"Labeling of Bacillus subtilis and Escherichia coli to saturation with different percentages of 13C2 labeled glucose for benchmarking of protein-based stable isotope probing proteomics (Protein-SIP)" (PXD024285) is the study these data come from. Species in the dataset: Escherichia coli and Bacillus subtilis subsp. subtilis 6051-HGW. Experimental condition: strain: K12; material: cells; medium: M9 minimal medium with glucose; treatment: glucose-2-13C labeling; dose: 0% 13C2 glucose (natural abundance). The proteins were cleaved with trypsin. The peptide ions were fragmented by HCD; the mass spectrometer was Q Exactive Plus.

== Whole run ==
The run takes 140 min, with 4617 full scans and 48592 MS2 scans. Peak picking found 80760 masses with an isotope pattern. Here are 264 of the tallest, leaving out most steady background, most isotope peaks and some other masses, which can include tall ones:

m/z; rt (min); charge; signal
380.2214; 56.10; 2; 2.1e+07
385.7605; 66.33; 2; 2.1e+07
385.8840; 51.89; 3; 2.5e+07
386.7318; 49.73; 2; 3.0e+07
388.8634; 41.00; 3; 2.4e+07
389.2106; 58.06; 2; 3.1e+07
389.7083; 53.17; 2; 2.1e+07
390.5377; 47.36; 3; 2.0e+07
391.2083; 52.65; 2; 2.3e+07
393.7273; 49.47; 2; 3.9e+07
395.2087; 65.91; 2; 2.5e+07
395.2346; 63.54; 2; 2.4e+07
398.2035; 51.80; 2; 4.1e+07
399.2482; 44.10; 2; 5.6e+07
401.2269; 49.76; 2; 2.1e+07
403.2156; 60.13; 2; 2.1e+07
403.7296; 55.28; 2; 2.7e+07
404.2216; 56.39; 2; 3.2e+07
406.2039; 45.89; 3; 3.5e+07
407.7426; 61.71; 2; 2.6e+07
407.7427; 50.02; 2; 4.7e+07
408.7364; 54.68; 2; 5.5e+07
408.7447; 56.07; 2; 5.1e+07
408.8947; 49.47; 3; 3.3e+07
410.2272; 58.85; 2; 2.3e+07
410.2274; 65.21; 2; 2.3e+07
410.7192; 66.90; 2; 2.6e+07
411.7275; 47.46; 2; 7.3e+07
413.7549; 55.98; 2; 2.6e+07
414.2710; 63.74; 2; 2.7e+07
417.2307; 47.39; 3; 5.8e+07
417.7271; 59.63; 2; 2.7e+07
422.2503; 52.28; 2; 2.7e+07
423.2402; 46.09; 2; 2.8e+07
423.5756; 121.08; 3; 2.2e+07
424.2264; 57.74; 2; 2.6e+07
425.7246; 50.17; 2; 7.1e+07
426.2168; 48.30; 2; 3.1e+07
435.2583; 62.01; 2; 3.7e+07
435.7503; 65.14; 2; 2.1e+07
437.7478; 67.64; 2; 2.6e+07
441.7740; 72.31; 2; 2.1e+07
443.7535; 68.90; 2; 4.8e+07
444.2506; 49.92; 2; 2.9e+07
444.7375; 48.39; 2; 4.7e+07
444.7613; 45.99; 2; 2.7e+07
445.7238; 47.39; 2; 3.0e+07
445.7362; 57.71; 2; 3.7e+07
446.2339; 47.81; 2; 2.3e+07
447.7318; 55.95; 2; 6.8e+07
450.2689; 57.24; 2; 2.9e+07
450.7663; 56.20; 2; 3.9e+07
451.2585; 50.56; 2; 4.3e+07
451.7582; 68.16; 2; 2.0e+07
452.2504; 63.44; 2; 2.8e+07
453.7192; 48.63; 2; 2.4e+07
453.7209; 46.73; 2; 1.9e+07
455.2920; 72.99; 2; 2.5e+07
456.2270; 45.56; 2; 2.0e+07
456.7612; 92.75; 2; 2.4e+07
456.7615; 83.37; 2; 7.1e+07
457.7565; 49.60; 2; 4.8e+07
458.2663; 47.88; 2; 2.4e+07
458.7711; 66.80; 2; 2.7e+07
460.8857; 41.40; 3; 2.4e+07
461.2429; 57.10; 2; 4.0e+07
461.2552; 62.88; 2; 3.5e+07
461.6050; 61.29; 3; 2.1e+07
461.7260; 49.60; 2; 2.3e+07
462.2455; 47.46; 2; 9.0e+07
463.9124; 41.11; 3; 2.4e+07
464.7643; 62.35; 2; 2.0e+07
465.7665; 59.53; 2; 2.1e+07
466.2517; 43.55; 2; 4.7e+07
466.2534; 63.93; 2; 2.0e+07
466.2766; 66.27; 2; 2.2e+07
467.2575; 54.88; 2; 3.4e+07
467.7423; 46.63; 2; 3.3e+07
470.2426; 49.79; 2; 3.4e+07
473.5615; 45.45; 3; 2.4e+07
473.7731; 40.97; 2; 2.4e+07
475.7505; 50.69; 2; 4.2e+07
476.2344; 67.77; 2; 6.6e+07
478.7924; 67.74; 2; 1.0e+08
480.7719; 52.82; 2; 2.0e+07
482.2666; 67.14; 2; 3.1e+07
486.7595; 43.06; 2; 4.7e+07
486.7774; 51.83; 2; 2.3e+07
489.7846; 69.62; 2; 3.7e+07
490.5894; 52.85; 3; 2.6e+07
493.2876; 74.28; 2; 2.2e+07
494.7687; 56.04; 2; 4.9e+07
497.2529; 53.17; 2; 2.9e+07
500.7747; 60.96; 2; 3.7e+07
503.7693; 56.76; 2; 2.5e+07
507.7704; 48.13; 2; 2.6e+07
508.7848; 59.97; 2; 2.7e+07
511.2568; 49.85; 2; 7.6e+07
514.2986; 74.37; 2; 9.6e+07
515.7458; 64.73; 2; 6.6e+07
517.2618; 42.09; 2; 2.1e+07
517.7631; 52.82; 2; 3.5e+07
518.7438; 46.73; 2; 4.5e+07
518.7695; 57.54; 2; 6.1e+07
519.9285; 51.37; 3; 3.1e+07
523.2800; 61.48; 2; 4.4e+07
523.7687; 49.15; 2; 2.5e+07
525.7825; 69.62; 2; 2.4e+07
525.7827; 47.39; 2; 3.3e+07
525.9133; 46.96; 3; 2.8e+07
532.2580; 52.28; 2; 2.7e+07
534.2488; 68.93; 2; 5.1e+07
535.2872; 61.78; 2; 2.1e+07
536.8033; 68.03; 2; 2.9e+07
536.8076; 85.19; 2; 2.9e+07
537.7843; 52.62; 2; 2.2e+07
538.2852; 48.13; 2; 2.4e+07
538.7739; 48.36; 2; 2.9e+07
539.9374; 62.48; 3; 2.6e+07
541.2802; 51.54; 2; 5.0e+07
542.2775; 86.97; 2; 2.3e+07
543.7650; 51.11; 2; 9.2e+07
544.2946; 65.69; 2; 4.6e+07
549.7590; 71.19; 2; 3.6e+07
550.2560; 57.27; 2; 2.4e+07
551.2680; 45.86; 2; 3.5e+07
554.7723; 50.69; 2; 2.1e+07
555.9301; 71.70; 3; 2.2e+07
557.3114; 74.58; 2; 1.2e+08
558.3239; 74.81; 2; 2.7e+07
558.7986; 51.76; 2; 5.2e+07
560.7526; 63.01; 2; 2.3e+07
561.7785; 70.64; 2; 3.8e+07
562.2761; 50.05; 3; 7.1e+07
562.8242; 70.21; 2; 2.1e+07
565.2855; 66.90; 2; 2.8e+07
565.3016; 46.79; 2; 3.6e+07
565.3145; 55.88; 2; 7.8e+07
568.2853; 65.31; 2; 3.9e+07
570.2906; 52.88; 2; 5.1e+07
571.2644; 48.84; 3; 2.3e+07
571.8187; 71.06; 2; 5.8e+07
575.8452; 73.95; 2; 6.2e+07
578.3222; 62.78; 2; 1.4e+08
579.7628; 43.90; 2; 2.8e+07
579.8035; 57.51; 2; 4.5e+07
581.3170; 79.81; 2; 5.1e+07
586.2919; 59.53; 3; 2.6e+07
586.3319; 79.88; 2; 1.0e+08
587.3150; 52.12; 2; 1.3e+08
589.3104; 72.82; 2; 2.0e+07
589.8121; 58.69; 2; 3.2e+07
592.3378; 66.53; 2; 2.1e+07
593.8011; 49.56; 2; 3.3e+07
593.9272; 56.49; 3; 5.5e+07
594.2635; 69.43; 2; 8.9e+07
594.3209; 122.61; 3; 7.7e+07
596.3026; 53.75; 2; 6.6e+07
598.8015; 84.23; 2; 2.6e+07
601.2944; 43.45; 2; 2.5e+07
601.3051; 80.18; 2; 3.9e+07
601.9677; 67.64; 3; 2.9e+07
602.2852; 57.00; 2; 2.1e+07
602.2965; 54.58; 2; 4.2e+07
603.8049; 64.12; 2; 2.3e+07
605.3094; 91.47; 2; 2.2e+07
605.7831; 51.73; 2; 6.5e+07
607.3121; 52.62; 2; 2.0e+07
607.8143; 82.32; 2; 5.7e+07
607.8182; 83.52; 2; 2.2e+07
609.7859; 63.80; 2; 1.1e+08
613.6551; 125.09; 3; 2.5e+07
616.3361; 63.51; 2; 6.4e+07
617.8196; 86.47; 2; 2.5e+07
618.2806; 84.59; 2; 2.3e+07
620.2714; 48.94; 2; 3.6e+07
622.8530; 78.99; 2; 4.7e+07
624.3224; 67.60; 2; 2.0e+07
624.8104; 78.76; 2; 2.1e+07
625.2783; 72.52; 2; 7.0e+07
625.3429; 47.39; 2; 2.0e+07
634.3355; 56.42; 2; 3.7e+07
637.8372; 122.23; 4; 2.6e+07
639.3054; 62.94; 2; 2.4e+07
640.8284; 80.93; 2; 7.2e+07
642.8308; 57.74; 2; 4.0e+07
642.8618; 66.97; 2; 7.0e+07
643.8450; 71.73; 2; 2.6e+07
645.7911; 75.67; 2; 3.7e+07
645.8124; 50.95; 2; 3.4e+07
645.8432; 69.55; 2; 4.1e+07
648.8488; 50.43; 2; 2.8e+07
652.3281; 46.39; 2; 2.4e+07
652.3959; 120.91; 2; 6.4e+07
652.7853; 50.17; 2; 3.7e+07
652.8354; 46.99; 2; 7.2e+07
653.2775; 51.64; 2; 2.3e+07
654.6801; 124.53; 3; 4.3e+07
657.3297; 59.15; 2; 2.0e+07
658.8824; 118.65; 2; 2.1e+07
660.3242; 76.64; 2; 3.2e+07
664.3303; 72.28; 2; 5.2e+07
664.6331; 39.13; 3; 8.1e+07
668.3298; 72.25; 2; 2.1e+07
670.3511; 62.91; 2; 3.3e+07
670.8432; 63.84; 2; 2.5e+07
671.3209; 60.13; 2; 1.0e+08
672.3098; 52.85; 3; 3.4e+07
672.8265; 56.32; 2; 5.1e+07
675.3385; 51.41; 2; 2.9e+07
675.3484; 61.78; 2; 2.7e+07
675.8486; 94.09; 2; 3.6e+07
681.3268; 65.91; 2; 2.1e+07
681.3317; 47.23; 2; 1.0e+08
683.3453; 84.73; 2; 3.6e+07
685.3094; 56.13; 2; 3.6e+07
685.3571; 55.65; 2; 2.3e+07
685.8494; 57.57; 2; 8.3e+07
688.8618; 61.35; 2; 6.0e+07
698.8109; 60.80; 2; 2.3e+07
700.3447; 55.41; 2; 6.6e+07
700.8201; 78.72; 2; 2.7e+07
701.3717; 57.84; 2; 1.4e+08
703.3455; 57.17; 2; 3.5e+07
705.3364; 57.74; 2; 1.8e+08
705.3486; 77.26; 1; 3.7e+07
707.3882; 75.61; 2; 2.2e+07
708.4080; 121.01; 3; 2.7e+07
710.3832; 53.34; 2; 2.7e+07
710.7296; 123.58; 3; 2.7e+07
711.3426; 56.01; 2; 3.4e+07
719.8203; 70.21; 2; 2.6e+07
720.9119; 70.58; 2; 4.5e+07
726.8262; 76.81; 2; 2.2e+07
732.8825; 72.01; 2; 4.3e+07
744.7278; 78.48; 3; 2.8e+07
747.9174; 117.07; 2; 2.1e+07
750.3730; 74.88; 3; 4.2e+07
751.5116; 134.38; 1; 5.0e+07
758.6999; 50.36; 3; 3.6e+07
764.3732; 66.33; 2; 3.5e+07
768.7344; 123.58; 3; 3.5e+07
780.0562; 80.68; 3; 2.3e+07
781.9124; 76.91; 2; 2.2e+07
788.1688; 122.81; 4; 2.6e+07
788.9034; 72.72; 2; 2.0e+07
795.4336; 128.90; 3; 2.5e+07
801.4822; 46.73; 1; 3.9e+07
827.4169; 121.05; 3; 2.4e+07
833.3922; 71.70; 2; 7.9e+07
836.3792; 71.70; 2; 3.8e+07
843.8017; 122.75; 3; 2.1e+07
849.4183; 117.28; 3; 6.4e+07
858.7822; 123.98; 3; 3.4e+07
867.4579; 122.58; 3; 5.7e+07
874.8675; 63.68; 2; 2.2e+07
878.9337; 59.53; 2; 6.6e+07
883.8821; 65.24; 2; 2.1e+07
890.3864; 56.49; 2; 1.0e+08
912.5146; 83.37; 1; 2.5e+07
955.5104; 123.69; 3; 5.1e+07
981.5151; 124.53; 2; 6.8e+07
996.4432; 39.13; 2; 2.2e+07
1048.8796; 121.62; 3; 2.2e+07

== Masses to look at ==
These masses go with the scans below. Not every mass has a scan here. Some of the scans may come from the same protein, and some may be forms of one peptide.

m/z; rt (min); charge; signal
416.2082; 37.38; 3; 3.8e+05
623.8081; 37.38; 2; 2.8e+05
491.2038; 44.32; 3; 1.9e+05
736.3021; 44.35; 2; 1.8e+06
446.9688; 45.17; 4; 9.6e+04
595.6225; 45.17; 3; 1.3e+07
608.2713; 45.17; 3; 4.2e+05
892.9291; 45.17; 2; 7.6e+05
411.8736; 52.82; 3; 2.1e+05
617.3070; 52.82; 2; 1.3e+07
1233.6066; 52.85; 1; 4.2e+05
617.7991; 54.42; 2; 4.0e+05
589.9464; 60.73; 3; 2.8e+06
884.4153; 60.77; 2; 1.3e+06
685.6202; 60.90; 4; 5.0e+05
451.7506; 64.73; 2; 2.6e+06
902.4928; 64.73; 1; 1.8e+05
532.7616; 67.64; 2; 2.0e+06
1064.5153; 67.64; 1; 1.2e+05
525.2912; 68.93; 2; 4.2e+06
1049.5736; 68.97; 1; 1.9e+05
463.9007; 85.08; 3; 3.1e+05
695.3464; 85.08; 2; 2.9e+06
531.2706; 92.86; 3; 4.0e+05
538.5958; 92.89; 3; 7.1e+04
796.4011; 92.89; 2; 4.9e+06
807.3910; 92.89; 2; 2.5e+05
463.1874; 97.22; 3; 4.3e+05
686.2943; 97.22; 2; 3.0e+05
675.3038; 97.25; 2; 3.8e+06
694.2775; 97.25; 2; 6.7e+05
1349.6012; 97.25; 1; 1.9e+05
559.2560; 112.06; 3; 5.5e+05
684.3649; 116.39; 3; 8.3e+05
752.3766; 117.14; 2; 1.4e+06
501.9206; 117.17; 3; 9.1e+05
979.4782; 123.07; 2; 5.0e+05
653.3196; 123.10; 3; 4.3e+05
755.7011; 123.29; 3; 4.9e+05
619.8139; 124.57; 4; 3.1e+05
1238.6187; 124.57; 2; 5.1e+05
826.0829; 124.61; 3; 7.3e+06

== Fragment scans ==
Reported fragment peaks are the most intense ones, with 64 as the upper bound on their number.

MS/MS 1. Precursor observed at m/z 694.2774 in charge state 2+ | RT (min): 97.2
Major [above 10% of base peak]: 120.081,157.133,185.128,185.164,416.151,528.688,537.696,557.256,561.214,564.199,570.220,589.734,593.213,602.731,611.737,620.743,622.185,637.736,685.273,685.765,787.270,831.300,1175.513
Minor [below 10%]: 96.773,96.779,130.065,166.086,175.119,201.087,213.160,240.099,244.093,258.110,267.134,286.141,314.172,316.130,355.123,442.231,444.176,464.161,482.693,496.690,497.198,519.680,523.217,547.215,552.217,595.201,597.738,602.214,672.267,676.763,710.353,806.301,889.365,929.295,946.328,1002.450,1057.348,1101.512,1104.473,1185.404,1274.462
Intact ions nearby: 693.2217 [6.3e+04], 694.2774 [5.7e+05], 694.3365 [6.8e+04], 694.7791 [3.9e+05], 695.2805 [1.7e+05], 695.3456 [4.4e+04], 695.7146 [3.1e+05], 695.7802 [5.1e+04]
First choice: IAEQDPNWETF plus a calcium ion in place of two protons (+37.947 Da), site not determined
Confidence: 0.90
Peak labels: 120.081: imm(F), 157.133: a2, 166.086: y1, 185.128: b2, 267.134: y2, 314.172: b3, 442.231: b4, 444.176: internal-AEQD, 557.256: b5, 685.273: prec-18(2+), 685.765: prec-17(2+), 831.300: y6, 929.295: y7-17, 946.328: y7, 1057.348: y8-17, 1185.404: y9-18, 1274.462: y10

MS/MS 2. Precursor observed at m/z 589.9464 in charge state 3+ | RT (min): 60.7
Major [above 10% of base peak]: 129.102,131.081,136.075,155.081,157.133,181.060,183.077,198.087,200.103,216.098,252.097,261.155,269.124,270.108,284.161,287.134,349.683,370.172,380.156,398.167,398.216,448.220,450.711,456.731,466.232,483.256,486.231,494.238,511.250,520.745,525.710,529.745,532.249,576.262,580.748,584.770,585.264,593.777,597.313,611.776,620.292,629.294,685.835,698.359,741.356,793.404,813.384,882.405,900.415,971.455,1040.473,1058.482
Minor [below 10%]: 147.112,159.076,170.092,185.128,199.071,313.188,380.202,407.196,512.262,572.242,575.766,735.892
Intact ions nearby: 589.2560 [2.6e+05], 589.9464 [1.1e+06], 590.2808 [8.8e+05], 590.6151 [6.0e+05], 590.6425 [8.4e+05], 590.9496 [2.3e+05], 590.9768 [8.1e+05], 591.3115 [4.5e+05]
First choice: [Gln->pyro-Glu]-QASQLAQSASDTAQHGGK
Confidence: 0.99
Peak labels: 129.102: y1-18, 131.081: y3(2+), 147.112: y1, 155.081: a2, 157.133: internal-LA-28, 159.076: internal-AS, 183.077: b2, 185.128: internal-LA, 198.087: internal-SQ-18, 200.103: internal-AQ, 216.098: internal-SQ, 252.097: b3-18, 261.155: y3, 269.124: internal-ASQ-18, 270.108: b3, 287.134: internal-ASQ, 313.188: internal-QLA, 349.683: y7(2+), 370.172: a4, 380.156: b4-18, 380.202: y4-18, 398.167: b4, 398.216: y4, 407.196: y8(2+), 450.711: y9(2+), 483.256: a5, 486.231: y10(2+), 511.250: b5, 520.745: y11-18(2+), 529.745: y11(2+), 584.770: y12-18(2+), 585.264: y12-17(2+), 593.777: y12(2+), 597.313: y6, 620.292: y13-18(2+), 629.294: y13(2+), 685.835: y14(2+), 698.359: y7, 741.356: y15-17(2+), 813.384: y8, 882.405: y9-18, 900.415: y9, 971.455: y10, 1040.473: y11-18, 1058.482: y11

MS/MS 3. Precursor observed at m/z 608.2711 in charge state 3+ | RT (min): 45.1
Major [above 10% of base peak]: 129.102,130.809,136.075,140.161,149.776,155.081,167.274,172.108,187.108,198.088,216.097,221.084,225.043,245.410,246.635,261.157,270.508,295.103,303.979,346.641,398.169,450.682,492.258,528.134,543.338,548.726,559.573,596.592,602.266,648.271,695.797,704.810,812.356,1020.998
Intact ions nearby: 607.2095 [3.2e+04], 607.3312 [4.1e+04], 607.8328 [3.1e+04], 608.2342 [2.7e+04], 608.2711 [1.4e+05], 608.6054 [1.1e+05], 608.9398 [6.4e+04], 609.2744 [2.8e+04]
First choice: QASQLAQSASDTAQHGGK and a calcium ion in place of two protons (+37.947 Da), position not fixed by the fragments
Confidence: 0.40
Peak labels: 129.102: y1-18, 172.108: a2, 187.108: y2-17, 198.088: internal-SQ-18, 216.097: internal-SQ, 261.157: y3, 398.169: b4-17, 548.726: y11(2+), 602.266: prec-18(3+), 648.271: y13(2+), 695.797: y14-18(2+), 704.810: y14(2+), 812.356: y16(2+)

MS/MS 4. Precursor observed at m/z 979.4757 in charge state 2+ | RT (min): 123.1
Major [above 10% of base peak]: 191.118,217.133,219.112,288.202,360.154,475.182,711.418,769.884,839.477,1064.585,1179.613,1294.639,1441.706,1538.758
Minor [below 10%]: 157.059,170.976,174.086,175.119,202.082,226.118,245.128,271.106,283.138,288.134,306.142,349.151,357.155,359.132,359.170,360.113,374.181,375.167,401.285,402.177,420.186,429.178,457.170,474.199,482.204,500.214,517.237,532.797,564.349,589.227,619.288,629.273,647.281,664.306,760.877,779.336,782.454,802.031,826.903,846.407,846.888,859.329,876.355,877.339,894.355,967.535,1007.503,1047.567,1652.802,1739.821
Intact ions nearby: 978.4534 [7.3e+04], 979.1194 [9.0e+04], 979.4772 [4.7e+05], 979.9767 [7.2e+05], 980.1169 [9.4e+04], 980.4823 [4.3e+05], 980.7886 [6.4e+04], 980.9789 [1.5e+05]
First choice: AFSNPFDDPQGAFYILR
Confidence: 0.99
Peak labels: 174.086: internal-SN-28, 175.119: y1, 191.118: a2, 202.082: internal-SN, 217.133: internal-PF-28, 219.112: b2, 226.118: internal-PQ, 245.128: internal-PF, 283.138: internal-PQG, 288.134: b3-18, 288.202: y2, 306.142: b3, 349.151: internal-FSN, 359.170: internal-NPF, 360.154: internal-PFD, 401.285: y3, 402.177: b4-18, 420.186: b4, 474.199: internal-NPFD, 475.182: internal-PFDD, 500.214: b5-17, 517.237: b5, 532.797: y9(2+), 564.349: y4, 647.281: b6-17, 664.306: b6, 711.418: y5, 760.877: y13-18(2+), 769.884: y13(2+), 779.336: b7, 782.454: y6, 826.903: y14(2+), 839.477: y7, 876.355: b8-18, 877.339: b8-17, 894.355: b8, 967.535: y8, 1047.567: y9-17, 1064.585: y9, 1179.613: y10, 1294.639: y11, 1441.706: y12, 1538.758: y13, 1652.802: y14, 1739.821: y15

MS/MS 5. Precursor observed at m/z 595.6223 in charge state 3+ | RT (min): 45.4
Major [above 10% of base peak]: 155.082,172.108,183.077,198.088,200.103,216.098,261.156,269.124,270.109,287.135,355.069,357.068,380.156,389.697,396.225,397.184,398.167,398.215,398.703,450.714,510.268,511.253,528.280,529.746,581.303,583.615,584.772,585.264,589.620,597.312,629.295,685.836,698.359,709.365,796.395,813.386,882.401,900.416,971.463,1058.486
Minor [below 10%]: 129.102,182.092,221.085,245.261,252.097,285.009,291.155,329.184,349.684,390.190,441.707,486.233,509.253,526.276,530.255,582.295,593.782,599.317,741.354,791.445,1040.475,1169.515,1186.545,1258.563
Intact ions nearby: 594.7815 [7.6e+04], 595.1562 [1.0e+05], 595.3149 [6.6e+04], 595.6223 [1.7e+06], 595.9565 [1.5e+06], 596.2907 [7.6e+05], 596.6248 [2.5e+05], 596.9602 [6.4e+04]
Compared with scan 2, the neutral mass is about 17.03 Da heavier. Shared peaks include that scan's y9(2+), y10, y10(2+), y11, y11(2+), y12(2+), y13(2+) and y14(2+). Moved by the same mass: scan 2's b2 to 200.103, b3 to 287.135, b5 to 528.280.
First choice: QASQLAQSASDTAQHGGK
Confidence: 0.99
Peak labels: 129.102: y1-18, 172.108: a2, 182.092: b2-18, 183.077: b2-17, 198.088: internal-SQ-18, 200.103: b2, 216.098: internal-SQ, 261.156: y3, 269.124: b3-18, 270.109: b3-17, 287.135: b3, 329.184: internal-SQL, 349.684: y7(2+), 397.184: b4-18, 398.167: b4-17, 398.215: y4, 441.707: y9-18(2+), 450.714: y9(2+), 486.233: y10(2+), 509.253: y5-17, 510.268: b5-18, 511.253: b5-17, 526.276: y5, 528.280: b5, 529.746: y11(2+), 581.303: b6-18, 584.772: y12-18(2+), 585.264: y12-17(2+), 589.620: prec-18(3+), 593.782: y12(2+), 597.312: y6, 599.317: b6, 629.295: y13(2+), 685.836: y14(2+), 698.359: y7, 709.365: b7-18, 741.354: y15-17(2+), 796.395: b8-18, 813.386: y8, 882.401: y9-18, 900.416: y9, 971.463: y10, 1040.475: y11-18, 1058.486: y11, 1169.515: y12-17, 1186.545: y12

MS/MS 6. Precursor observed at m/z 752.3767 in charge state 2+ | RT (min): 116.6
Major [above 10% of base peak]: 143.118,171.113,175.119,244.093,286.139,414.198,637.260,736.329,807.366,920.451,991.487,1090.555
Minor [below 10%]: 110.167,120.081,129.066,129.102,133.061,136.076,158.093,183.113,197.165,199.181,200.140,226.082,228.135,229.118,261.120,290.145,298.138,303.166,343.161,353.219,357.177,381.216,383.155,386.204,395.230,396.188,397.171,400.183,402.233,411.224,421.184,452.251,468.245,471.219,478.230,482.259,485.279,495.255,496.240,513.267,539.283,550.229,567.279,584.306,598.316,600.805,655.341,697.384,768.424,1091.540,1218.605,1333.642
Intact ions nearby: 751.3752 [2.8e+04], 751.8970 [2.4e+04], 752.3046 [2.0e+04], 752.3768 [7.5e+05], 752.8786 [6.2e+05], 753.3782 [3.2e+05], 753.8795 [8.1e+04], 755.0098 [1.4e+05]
First choice: GIDQVALAVSEMDR
Confidence: 0.99
Peak labels: 143.118: a2, 158.093: y1-17, 171.113: b2, 175.119: y1, 200.140: internal-QV-28, 228.135: internal-QV, 229.118: internal-ID, 244.093: internal-DQ, 286.139: b3, 290.145: y2, 343.161: internal-DQV, 357.177: internal-IDQ, 386.204: a4, 396.188: b4-18, 397.171: b4-17, 414.198: b4, 421.184: y3, 495.255: b5-18, 513.267: b5, 550.229: y4, 567.279: b6-17, 584.306: b6, 600.805: y11-18(2+), 637.260: y5, 697.384: b7, 736.329: y6, 768.424: b8, 807.366: y7, 920.451: y8, 991.487: y9, 1090.555: y10, 1218.605: y11, 1333.642: y12

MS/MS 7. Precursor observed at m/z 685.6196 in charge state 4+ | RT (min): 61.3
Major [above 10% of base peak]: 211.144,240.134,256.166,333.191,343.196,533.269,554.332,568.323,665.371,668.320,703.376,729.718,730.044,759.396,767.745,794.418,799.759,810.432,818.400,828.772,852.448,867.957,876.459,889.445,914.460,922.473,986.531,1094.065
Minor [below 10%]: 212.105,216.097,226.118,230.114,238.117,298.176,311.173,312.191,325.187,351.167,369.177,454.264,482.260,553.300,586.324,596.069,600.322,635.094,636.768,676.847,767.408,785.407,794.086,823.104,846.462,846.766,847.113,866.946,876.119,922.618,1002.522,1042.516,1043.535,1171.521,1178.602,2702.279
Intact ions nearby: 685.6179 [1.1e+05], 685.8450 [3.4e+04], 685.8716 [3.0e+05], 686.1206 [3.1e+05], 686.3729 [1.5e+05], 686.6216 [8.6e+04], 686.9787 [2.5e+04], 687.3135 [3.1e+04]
First choice: LAASPLTNKPQTPSRPASEQPPAQPR
Confidence: 0.90
Peak labels: 211.144: internal-PL, 212.105: internal-QT-18, 216.097: internal-TN, 226.118: internal-PQ, 230.114: internal-QT, 256.166: b3, 298.176: internal-SPL, 312.191: internal-PLT, 325.187: b4-18, 333.191: y6(2+), 343.196: b4, 554.332: internal-PLTNK, 568.323: y5, 665.371: y6, 729.718: y20(3+), 759.396: y14(2+), 767.408: y21(3+), 799.759: y22(3+), 828.772: y23(3+), 852.448: y24(3+), 876.119: y25(3+), 922.473: y8, 986.531: y18(2+), 1043.535: y19(2+), 1094.065: y20(2+)

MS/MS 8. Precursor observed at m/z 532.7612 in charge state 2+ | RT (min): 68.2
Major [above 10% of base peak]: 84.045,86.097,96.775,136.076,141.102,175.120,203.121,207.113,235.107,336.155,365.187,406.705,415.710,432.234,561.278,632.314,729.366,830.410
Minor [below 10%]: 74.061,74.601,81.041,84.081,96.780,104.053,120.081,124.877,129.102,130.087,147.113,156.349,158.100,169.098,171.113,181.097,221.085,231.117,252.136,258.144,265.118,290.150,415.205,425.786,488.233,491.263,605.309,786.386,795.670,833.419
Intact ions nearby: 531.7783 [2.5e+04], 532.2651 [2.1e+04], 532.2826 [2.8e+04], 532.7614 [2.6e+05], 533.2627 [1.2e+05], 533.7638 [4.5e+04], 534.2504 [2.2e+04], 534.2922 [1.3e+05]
First choice: AYTPAEWAR
Confidence: 0.99
Peak labels: 74.061: imm(T), 84.045: imm(E-18), 136.076: imm(Y), 141.102: internal-PA-28, 169.098: internal-PA, 175.120: y1, 207.113: a2, 235.107: b2, 265.118: internal-YT, 336.155: b3, 365.187: y6(2+), 406.705: y7-18(2+), 415.710: y7(2+), 432.234: y3, 488.233: y8-18(2+), 561.278: y4, 632.314: y5, 729.366: y6, 830.410: y7

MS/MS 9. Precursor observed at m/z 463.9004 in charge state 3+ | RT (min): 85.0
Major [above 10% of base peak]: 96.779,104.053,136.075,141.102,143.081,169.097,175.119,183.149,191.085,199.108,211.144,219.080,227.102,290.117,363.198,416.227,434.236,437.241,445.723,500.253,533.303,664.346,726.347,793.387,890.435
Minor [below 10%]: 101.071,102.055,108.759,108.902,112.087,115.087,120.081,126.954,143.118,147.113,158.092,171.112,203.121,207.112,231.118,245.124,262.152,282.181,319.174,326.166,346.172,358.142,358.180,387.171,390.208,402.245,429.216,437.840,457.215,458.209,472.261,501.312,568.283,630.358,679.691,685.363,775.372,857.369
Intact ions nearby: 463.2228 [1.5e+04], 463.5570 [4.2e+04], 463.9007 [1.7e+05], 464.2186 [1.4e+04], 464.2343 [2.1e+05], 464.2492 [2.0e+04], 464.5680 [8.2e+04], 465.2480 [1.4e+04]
First choice: SMAPLPEMVATSR
Confidence: 0.99
Peak labels: 102.055: imm(E), 104.053: imm(M), 112.087: imm(R-17), 141.102: internal-AP-28, 143.118: internal-VA-28, 158.092: y1-17, 169.097: internal-AP, 171.112: internal-VA, 175.119: y1, 183.149: internal-PL-28, 191.085: a2, 199.108: internal-PE-28, 203.121: internal-MV-28, 211.144: internal-PL, 219.080: b2, 227.102: internal-PE, 231.118: internal-MV, 245.124: y2-17, 262.152: y2, 282.181: internal-APL, 290.117: b3, 346.172: y3-17, 358.142: internal-PEM, 363.198: y3, 387.171: b4, 416.227: y4-18, 434.236: y4, 437.241: internal-PLPE, 445.723: y8(2+), 457.215: internal-PEMV, 472.261: a5, 500.253: b5, 533.303: y5, 568.283: internal-PLPEM, 664.346: y6, 726.347: b7, 775.372: y7-18, 793.387: y7, 890.435: y8

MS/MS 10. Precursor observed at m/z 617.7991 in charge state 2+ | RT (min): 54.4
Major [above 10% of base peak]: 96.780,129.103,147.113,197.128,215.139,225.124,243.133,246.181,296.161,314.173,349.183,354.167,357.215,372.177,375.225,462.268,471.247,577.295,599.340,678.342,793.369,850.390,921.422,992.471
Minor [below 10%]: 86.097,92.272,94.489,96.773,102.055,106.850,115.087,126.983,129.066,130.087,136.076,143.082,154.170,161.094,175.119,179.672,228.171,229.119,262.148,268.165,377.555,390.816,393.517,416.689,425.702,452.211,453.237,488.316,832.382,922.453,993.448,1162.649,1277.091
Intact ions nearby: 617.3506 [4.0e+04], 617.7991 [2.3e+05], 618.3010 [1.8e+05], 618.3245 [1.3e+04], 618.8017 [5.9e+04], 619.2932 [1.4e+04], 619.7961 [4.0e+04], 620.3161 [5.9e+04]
First choice: EIAAGN[Deamidated]TDLSSR
Confidence: 0.99
Peak labels: 86.097: imm(L/I), 102.055: a1, 115.087: internal-AA-28, 129.066: internal-AG, 143.082: internal-AA, 175.119: y1, 215.139: a2, 225.124: b2-18, 229.119: internal-DL, 243.133: b2, 262.148: y2, 296.161: b3-18, 314.173: b3, 349.183: y3, 416.689: y8-18(2+), 425.702: y8(2+), 452.211: y9-18(2+), 462.268: y4, 577.295: y5, 678.342: y6, 793.369: y7, 832.382: y8-18, 850.390: y8, 921.422: y9, 992.471: y10

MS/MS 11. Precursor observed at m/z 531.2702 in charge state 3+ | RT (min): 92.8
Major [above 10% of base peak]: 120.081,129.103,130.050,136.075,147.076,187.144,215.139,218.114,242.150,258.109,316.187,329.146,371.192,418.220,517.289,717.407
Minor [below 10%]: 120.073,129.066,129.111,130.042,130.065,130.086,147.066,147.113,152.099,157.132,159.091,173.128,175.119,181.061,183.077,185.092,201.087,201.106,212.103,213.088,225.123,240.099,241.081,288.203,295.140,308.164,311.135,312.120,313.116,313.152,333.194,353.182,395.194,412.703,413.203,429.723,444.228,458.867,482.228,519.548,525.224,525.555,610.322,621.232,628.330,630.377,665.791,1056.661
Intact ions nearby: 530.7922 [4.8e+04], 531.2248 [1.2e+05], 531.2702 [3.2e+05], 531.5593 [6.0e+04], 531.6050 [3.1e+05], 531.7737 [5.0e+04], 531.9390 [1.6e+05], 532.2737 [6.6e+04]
First choice: TLTPTNFTQLQEAQ
Confidence: 0.90
Peak labels: 120.081: imm(F), 129.066: y1-18, 130.050: y1-17, 147.076: y1, 187.144: a2, 201.087: y2-17, 215.139: b2, 218.114: y2, 240.099: internal-QE-18, 242.150: internal-QL, 258.109: internal-QE, 295.140: internal-PTN-18, 313.152: internal-PTN, 316.187: b3, 329.146: y3-18, 353.182: internal-LQE-18, 371.192: internal-LQE, 610.322: b6-18, 628.330: b6

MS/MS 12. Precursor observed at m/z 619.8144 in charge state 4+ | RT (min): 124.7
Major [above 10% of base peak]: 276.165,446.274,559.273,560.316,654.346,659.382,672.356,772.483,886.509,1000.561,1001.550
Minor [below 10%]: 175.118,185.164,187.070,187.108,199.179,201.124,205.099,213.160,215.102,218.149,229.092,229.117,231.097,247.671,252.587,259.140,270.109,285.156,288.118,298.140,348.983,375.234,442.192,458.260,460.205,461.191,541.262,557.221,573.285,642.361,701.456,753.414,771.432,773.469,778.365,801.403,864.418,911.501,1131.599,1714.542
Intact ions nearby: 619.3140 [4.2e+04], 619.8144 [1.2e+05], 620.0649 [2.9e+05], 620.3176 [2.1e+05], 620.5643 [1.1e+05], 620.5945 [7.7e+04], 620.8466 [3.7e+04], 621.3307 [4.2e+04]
First choice: VDTGSVLVESAGETMNNIVNAVTR
Confidence: 0.99
Peak labels: 175.118: y1, 185.164: internal-VL-28, 187.070: internal-GE, 187.108: a2, 201.124: internal-VT, 213.160: internal-VL, 215.102: b2, 229.092: internal-NN, 229.117: internal-VE, 231.097: internal-ET, 259.140: y2-17, 270.109: internal-ESA-18, 276.165: y2, 285.156: internal-VNA, 288.118: internal-ESA, 298.140: b3-18, 375.234: y3, 442.192: b5-18, 446.274: y4, 460.205: b5, 541.262: b6-18, 559.273: b6, 560.316: y5, 642.361: y6-17, 654.346: b7-18, 659.382: y6, 672.356: b7, 753.414: b8-18, 771.432: b8, 886.509: y8, 1000.561: y9, 1131.599: y10

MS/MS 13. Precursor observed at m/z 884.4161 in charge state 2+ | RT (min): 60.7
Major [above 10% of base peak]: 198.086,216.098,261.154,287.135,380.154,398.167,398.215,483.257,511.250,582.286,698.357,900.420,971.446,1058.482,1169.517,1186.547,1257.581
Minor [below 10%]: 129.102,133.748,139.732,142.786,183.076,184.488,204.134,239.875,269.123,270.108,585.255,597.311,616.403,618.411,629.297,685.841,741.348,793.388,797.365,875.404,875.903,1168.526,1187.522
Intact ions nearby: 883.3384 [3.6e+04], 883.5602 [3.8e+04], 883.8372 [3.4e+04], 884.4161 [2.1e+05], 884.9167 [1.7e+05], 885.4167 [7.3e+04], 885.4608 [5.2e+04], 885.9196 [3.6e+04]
The same neutral mass as scan 2, in a different charge state and at about the same time. The peaks in common include that scan's y4, y6, y7, y9, y10, y11, y13(2+) and y14(2+).
First choice: [Gln->pyro-Glu]-QASQLAQSASDTAQHGGK
Confidence: 0.99
Peak labels: 129.102: y1-18, 183.076: b2, 198.086: internal-SQ-18, 204.134: y2, 216.098: internal-SQ, 261.154: y3, 269.123: internal-ASQ-18, 270.108: b3, 287.135: internal-ASQ, 380.154: b4-18, 398.167: b4, 398.215: y4, 483.257: a5, 511.250: b5, 582.286: b6, 585.255: y12-17(2+), 597.311: y6, 629.297: y13(2+), 685.841: y14(2+), 698.357: y7, 741.348: y15-17(2+), 793.388: y16(2+), 797.365: b8, 875.404: prec-18(2+), 875.903: prec-17(2+), 900.420: y9, 971.446: y10, 1058.482: y11, 1168.526: y12-18, 1169.517: y12-17, 1186.547: y12, 1257.581: y13

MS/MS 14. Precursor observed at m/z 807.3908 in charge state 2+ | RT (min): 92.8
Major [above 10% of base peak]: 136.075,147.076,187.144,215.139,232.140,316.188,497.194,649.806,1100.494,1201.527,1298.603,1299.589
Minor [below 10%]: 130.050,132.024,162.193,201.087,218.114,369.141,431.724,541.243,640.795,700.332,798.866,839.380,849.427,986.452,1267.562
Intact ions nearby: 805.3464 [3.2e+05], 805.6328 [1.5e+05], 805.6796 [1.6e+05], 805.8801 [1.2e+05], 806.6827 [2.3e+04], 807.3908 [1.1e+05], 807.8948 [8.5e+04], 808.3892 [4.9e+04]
Relative to scan 11, the neutral mass is about 21.98 Da heavier. Shared peaks include scan 11's b2, b3, y1 and y2.
First choice: TLTPTNFTQLQEAQ plus a sodium ion in place of a proton (+21.982 Da), site not determined
Confidence: 0.90
Peak labels: 130.050: y1-17, 147.076: y1, 187.144: a2, 201.087: y2-17, 215.139: b2, 218.114: y2, 316.188: b3, 369.141: y3, 497.194: y4, 798.866: prec-17(2+), 839.380: y7, 986.452: y8, 1100.494: y9, 1201.527: y10, 1298.603: y11

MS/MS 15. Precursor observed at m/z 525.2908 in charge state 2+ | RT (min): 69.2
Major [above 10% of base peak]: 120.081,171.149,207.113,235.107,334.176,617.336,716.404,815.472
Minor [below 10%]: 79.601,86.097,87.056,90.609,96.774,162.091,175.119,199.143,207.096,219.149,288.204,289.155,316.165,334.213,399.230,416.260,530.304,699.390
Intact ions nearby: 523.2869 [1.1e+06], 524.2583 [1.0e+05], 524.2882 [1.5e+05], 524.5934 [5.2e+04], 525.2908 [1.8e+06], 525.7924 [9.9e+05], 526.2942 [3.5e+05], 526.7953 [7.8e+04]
First choice: SFVVSNQLR
Confidence: 0.99
Peak labels: 86.097: imm(L/I), 87.056: imm(N), 120.081: imm(F), 171.149: internal-VV-28, 175.119: y1, 199.143: internal-VV, 207.113: a2, 235.107: b2, 288.204: y2, 316.165: b3-18, 334.176: b3, 399.230: y3-17, 416.260: y3, 530.304: y4, 617.336: y5, 716.404: y6, 815.472: y7

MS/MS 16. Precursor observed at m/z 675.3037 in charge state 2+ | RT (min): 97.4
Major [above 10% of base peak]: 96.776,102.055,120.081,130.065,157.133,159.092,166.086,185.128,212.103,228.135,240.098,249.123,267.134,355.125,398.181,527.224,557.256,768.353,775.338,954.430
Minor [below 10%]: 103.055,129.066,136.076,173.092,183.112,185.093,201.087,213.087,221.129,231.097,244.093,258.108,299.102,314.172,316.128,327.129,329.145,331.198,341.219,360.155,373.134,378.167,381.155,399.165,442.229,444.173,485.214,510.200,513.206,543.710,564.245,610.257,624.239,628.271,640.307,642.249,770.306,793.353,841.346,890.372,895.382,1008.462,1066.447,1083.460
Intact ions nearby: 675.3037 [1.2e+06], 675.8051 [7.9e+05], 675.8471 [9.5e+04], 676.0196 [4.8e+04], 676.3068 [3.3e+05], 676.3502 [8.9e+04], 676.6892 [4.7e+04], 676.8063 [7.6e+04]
Against scan 1, this peptide measures about 37.95 Da lighter. The peaks in common include that scan's b2, b3, b4, b5, y1 and y2. Shifted by that mass: that scan's y6 to 793.353.
First choice: IAEQDPNWETF
Confidence: 0.99
Peak labels: 102.055: imm(E), 120.081: imm(F), 157.133: a2, 159.092: imm(W), 166.086: y1, 173.092: internal-AE-28, 185.093: internal-DP-28, 185.128: b2, 201.087: internal-AE, 212.103: internal-PN, 213.087: internal-DP, 231.097: internal-ET, 240.098: internal-EQ-18, 244.093: internal-QD, 249.123: y2-18, 258.108: internal-EQ, 267.134: y2, 314.172: b3, 316.128: internal-WE, 327.129: internal-DPN, 329.145: internal-AEQ, 355.125: internal-EQD-18, 373.134: internal-EQD, 378.167: y3-18, 398.181: internal-PNW, 442.229: b4, 444.173: internal-AEQD, 513.206: internal-DPNW, 527.224: internal-PNWE, 557.256: b5, 564.245: y4-18, 628.271: internal-PNWET, 768.353: b7, 775.338: y6-18, 793.353: y6, 890.372: y7-18, 954.430: b8, 1066.447: b9-17

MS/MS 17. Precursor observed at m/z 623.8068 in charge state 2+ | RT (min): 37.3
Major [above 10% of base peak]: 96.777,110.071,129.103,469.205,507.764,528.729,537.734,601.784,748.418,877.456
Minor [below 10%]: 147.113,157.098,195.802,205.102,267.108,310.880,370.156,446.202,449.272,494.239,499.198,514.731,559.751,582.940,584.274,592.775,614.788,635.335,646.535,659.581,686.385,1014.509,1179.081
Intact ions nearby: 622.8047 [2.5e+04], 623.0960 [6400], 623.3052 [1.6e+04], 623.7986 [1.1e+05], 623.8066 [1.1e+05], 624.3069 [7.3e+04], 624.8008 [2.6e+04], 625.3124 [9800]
First choice: TMHEIADSSKK
Confidence: 0.99
Peak labels: 110.071: imm(H), 129.103: y1-18, 147.113: y1, 205.102: a2, 370.156: b3, 449.272: y4, 499.198: b4, 507.764: y9(2+), 635.335: y6, 748.418: y7, 877.456: y8, 1014.509: y9

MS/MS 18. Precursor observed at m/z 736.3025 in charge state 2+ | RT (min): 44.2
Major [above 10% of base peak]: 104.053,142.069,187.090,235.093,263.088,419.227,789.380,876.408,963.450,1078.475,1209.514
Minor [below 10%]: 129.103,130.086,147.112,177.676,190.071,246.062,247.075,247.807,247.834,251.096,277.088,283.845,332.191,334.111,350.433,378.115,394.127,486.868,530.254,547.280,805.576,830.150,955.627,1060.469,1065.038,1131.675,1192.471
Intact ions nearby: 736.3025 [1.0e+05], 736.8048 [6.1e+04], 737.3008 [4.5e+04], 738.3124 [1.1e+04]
First choice: MMMDSSNQQSNAK
Confidence: 0.99
Peak labels: 104.053: imm(M), 129.103: y1-18, 130.086: y1-17, 147.112: y1, 235.093: a2, 247.075: internal-MD, 263.088: b2, 332.191: y3, 378.115: internal-MMD, 394.127: b3, 419.227: y4, 530.254: y5-17, 547.280: y5, 789.380: y7, 876.408: y8, 963.450: y9, 1060.469: y10-18, 1078.475: y10, 1192.471: y11-17, 1209.514: y11

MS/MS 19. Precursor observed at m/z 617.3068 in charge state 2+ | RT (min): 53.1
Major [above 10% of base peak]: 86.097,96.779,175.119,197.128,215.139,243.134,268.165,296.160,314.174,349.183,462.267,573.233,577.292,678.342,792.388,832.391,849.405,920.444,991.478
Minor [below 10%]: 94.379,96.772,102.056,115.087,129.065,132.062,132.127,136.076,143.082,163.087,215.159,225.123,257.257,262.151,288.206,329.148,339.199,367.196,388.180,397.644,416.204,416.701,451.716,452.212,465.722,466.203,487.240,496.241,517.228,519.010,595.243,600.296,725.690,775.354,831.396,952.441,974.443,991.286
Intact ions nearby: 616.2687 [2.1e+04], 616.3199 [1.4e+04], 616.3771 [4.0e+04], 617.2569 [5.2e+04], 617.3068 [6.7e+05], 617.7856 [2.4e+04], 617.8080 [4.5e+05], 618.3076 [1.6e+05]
Compared with scan 10, this peptide measures about 0.98 Da lighter. Shared peaks include that scan's b2, b3, y1, y2, y3, y4, y5 and y6. Shifted by that mass: that scan's y7 to 792.388, y8 to 849.405, y9 to 920.444, y10 to 991.478.
First choice: EIAAGNTDLSSR
Confidence: 0.99
Peak labels: 86.097: imm(L/I), 102.056: a1, 115.087: internal-AA-28, 129.065: internal-AG, 143.082: internal-AA, 175.119: y1, 215.139: a2, 225.123: b2-18, 243.134: b2, 262.151: y2, 296.160: b3-18, 314.174: b3, 349.183: y3, 367.196: b4-18, 388.180: y7-17(2+), 416.204: y8-18(2+), 451.716: y9-18(2+), 452.212: y9-17(2+), 462.267: y4, 487.240: y10-18(2+), 496.241: y10(2+), 577.292: y5, 678.342: y6, 775.354: y7-17, 792.388: y7, 831.396: y8-18, 849.405: y8, 920.444: y9, 991.478: y10

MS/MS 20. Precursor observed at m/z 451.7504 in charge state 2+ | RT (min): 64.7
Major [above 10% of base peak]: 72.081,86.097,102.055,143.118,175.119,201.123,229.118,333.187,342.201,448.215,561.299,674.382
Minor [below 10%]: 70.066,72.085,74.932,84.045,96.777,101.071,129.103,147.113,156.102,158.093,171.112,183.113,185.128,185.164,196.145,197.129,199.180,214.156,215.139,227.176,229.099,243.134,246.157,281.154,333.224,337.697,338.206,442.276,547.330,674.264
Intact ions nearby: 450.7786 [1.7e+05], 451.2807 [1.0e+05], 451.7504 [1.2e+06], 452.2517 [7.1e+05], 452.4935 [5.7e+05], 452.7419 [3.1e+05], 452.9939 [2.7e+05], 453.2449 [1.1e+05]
First choice: VELLDSAR
Confidence: 0.99
Peak labels: 72.081: imm(V), 84.045: imm(E-18), 86.097: imm(L/I), 102.055: imm(E), 158.093: y1-17, 175.119: y1, 199.180: internal-LL-28, 201.123: a2, 215.139: internal-EL-28, 227.176: internal-LL, 229.118: b2, 243.134: internal-EL, 246.157: y2, 281.154: y5(2+), 333.187: y3, 337.697: y6(2+), 342.201: b3, 448.215: y4, 561.299: y5, 674.382: y6

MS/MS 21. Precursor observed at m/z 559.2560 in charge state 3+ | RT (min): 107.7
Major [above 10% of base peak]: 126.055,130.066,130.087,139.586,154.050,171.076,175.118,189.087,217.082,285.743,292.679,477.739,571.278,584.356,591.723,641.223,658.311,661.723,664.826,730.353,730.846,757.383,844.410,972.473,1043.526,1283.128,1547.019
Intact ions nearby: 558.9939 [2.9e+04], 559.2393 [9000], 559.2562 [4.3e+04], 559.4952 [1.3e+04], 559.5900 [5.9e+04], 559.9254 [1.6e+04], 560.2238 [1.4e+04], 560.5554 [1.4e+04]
First choice: SEMGDLAQSVSHMQR
Confidence: 0.99
Peak labels: 175.118: y1, 189.087: a2, 217.082: b2, 477.739: y8-18(2+), 571.278: y4, 658.311: y5, 664.826: y12(2+), 730.353: y13(2+), 757.383: y6, 844.410: y7, 972.473: y8

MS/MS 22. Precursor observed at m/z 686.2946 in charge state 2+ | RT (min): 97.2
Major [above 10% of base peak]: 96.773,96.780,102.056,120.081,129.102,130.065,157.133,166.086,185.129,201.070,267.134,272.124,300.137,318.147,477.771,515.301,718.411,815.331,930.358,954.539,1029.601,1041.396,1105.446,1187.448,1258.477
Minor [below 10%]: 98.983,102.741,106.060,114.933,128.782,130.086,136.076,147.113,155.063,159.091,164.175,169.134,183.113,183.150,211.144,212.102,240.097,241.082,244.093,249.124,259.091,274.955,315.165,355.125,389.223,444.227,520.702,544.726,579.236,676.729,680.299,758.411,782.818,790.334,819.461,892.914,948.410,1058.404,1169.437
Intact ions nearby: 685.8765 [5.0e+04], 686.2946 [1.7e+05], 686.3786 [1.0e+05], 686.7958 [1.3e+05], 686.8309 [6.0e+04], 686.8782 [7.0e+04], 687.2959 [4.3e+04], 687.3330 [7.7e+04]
Against scan 16, the neutral mass is about 21.98 Da heavier. Recurring here: scan 16's b2, y1 and y2. Moved by the same mass: scan 16's b5 to 579.236, b7 to 790.334.
First choice: IAEQDPNWETF, carrying a sodium ion in place of a proton (+21.982 Da) at an undetermined site
Confidence: 0.90
Peak labels: 102.056: imm(E), 120.081: imm(F), 157.133: a2, 159.091: imm(W), 166.086: y1, 185.129: b2, 249.124: y2-18, 267.134: y2, 579.236: b5, 790.334: b7, 930.358: y7, 1041.396: y8-17, 1058.404: y8, 1105.446: b9, 1169.437: y9-18, 1187.448: y9, 1258.477: y10

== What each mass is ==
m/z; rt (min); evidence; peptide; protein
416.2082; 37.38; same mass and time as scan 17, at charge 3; TMHEIADSSKK; tar
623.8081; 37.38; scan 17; TMHEIADSSKK; tar
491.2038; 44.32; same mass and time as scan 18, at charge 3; MMMDSSNQQSNAK; tar
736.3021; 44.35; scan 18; MMMDSSNQQSNAK; tar
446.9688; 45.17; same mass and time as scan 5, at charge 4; QASQLAQSASDTAQHGGK; tar
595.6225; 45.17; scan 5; QASQLAQSASDTAQHGGK; tar
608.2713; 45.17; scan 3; QASQLAQSASDTAQHGGK and a calcium ion in place of two protons (+37.947 Da), position not fixed by the fragments (only a guess); tar, if the peptide is right
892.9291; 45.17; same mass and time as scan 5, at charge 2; QASQLAQSASDTAQHGGK; tar
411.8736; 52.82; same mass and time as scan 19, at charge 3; EIAAGNTDLSSR; tar
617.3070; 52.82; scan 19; EIAAGNTDLSSR; tar
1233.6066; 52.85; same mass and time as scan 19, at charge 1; EIAAGNTDLSSR; tar
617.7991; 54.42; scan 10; EIAAGN[Deamidated]TDLSSR; tar
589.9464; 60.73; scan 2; [Gln->pyro-Glu]-QASQLAQSASDTAQHGGK; tar
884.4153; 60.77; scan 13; [Gln->pyro-Glu]-QASQLAQSASDTAQHGGK; tar
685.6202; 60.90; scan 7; LAASPLTNKPQTPSRPASEQPPAQPR; tar
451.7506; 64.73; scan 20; VELLDSAR; tar
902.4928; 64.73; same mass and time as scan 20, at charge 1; VELLDSAR; tar
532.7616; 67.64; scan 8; AYTPAEWAR; ibaG
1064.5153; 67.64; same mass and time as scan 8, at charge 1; AYTPAEWAR; ibaG
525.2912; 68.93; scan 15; SFVVSNQLR; tar
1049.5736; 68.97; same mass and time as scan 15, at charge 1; SFVVSNQLR; tar
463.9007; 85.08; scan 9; SMAPLPEMVATSR; tar
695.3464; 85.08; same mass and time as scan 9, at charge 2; SMAPLPEMVATSR; tar
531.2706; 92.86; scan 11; TLTPTNFTQLQEAQ; ybdZ
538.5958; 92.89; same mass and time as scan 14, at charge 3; TLTPTNFTQLQEAQ and a sodium ion in place of a proton (+21.982 Da), position not fixed by the fragments; ybdZ
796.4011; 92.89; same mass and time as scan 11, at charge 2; TLTPTNFTQLQEAQ; ybdZ
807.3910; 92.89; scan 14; TLTPTNFTQLQEAQ + a sodium ion in place of a proton (+21.982 Da) (site open); ybdZ
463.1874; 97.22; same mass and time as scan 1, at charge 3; IAEQDPNWETF with a calcium ion in place of two protons (+37.947 Da) (unlocalised); tar
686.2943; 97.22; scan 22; IAEQDPNWETF and a sodium ion in place of a proton (+21.982 Da), position not fixed by the fragments; tar
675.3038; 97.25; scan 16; IAEQDPNWETF; tar
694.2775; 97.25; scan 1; IAEQDPNWETF, carrying a calcium ion in place of two protons (+37.947 Da) at an undetermined site; tar
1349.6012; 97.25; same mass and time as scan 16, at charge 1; IAEQDPNWETF; tar
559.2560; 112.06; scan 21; SEMGDLAQSVSHMQR; tar
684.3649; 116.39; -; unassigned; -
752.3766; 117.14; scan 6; GIDQVALAVSEMDR; tar
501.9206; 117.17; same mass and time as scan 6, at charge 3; GIDQVALAVSEMDR; tar
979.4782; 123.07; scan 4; AFSNPFDDPQGAFYILR; ybdZ
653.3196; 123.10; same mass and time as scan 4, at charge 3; AFSNPFDDPQGAFYILR; ybdZ
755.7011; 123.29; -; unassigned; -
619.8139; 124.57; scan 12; VDTGSVLVESAGETMNNIVNAVTR; tar
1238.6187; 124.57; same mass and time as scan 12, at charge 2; VDTGSVLVESAGETMNNIVNAVTR; tar
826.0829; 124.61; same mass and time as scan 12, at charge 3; VDTGSVLVESAGETMNNIVNAVTR; tar

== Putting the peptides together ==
- Scans 1, 2, 5, 6, 7, 9, 10, 12, 13, 15, 16, 17, 18, 19, 20, 21 and 22: 12 peptides of Methyl-accepting chemotaxis protein II (tar, P07017). These scans cover residues 39-47, 74-94, 109-121, 245-259, 281-292, 323-340, 348-358, 426-449, 467-480, 515-540 and 543-553 of its 553 residues. Scan 3 may belong here too.
- Scans 4, 11 and 14: 2 peptides of Enterobactin biosynthesis protein YbdZ (ybdZ, P18393). These scans cover residues 2-18 and 59-72 of its 72 residues.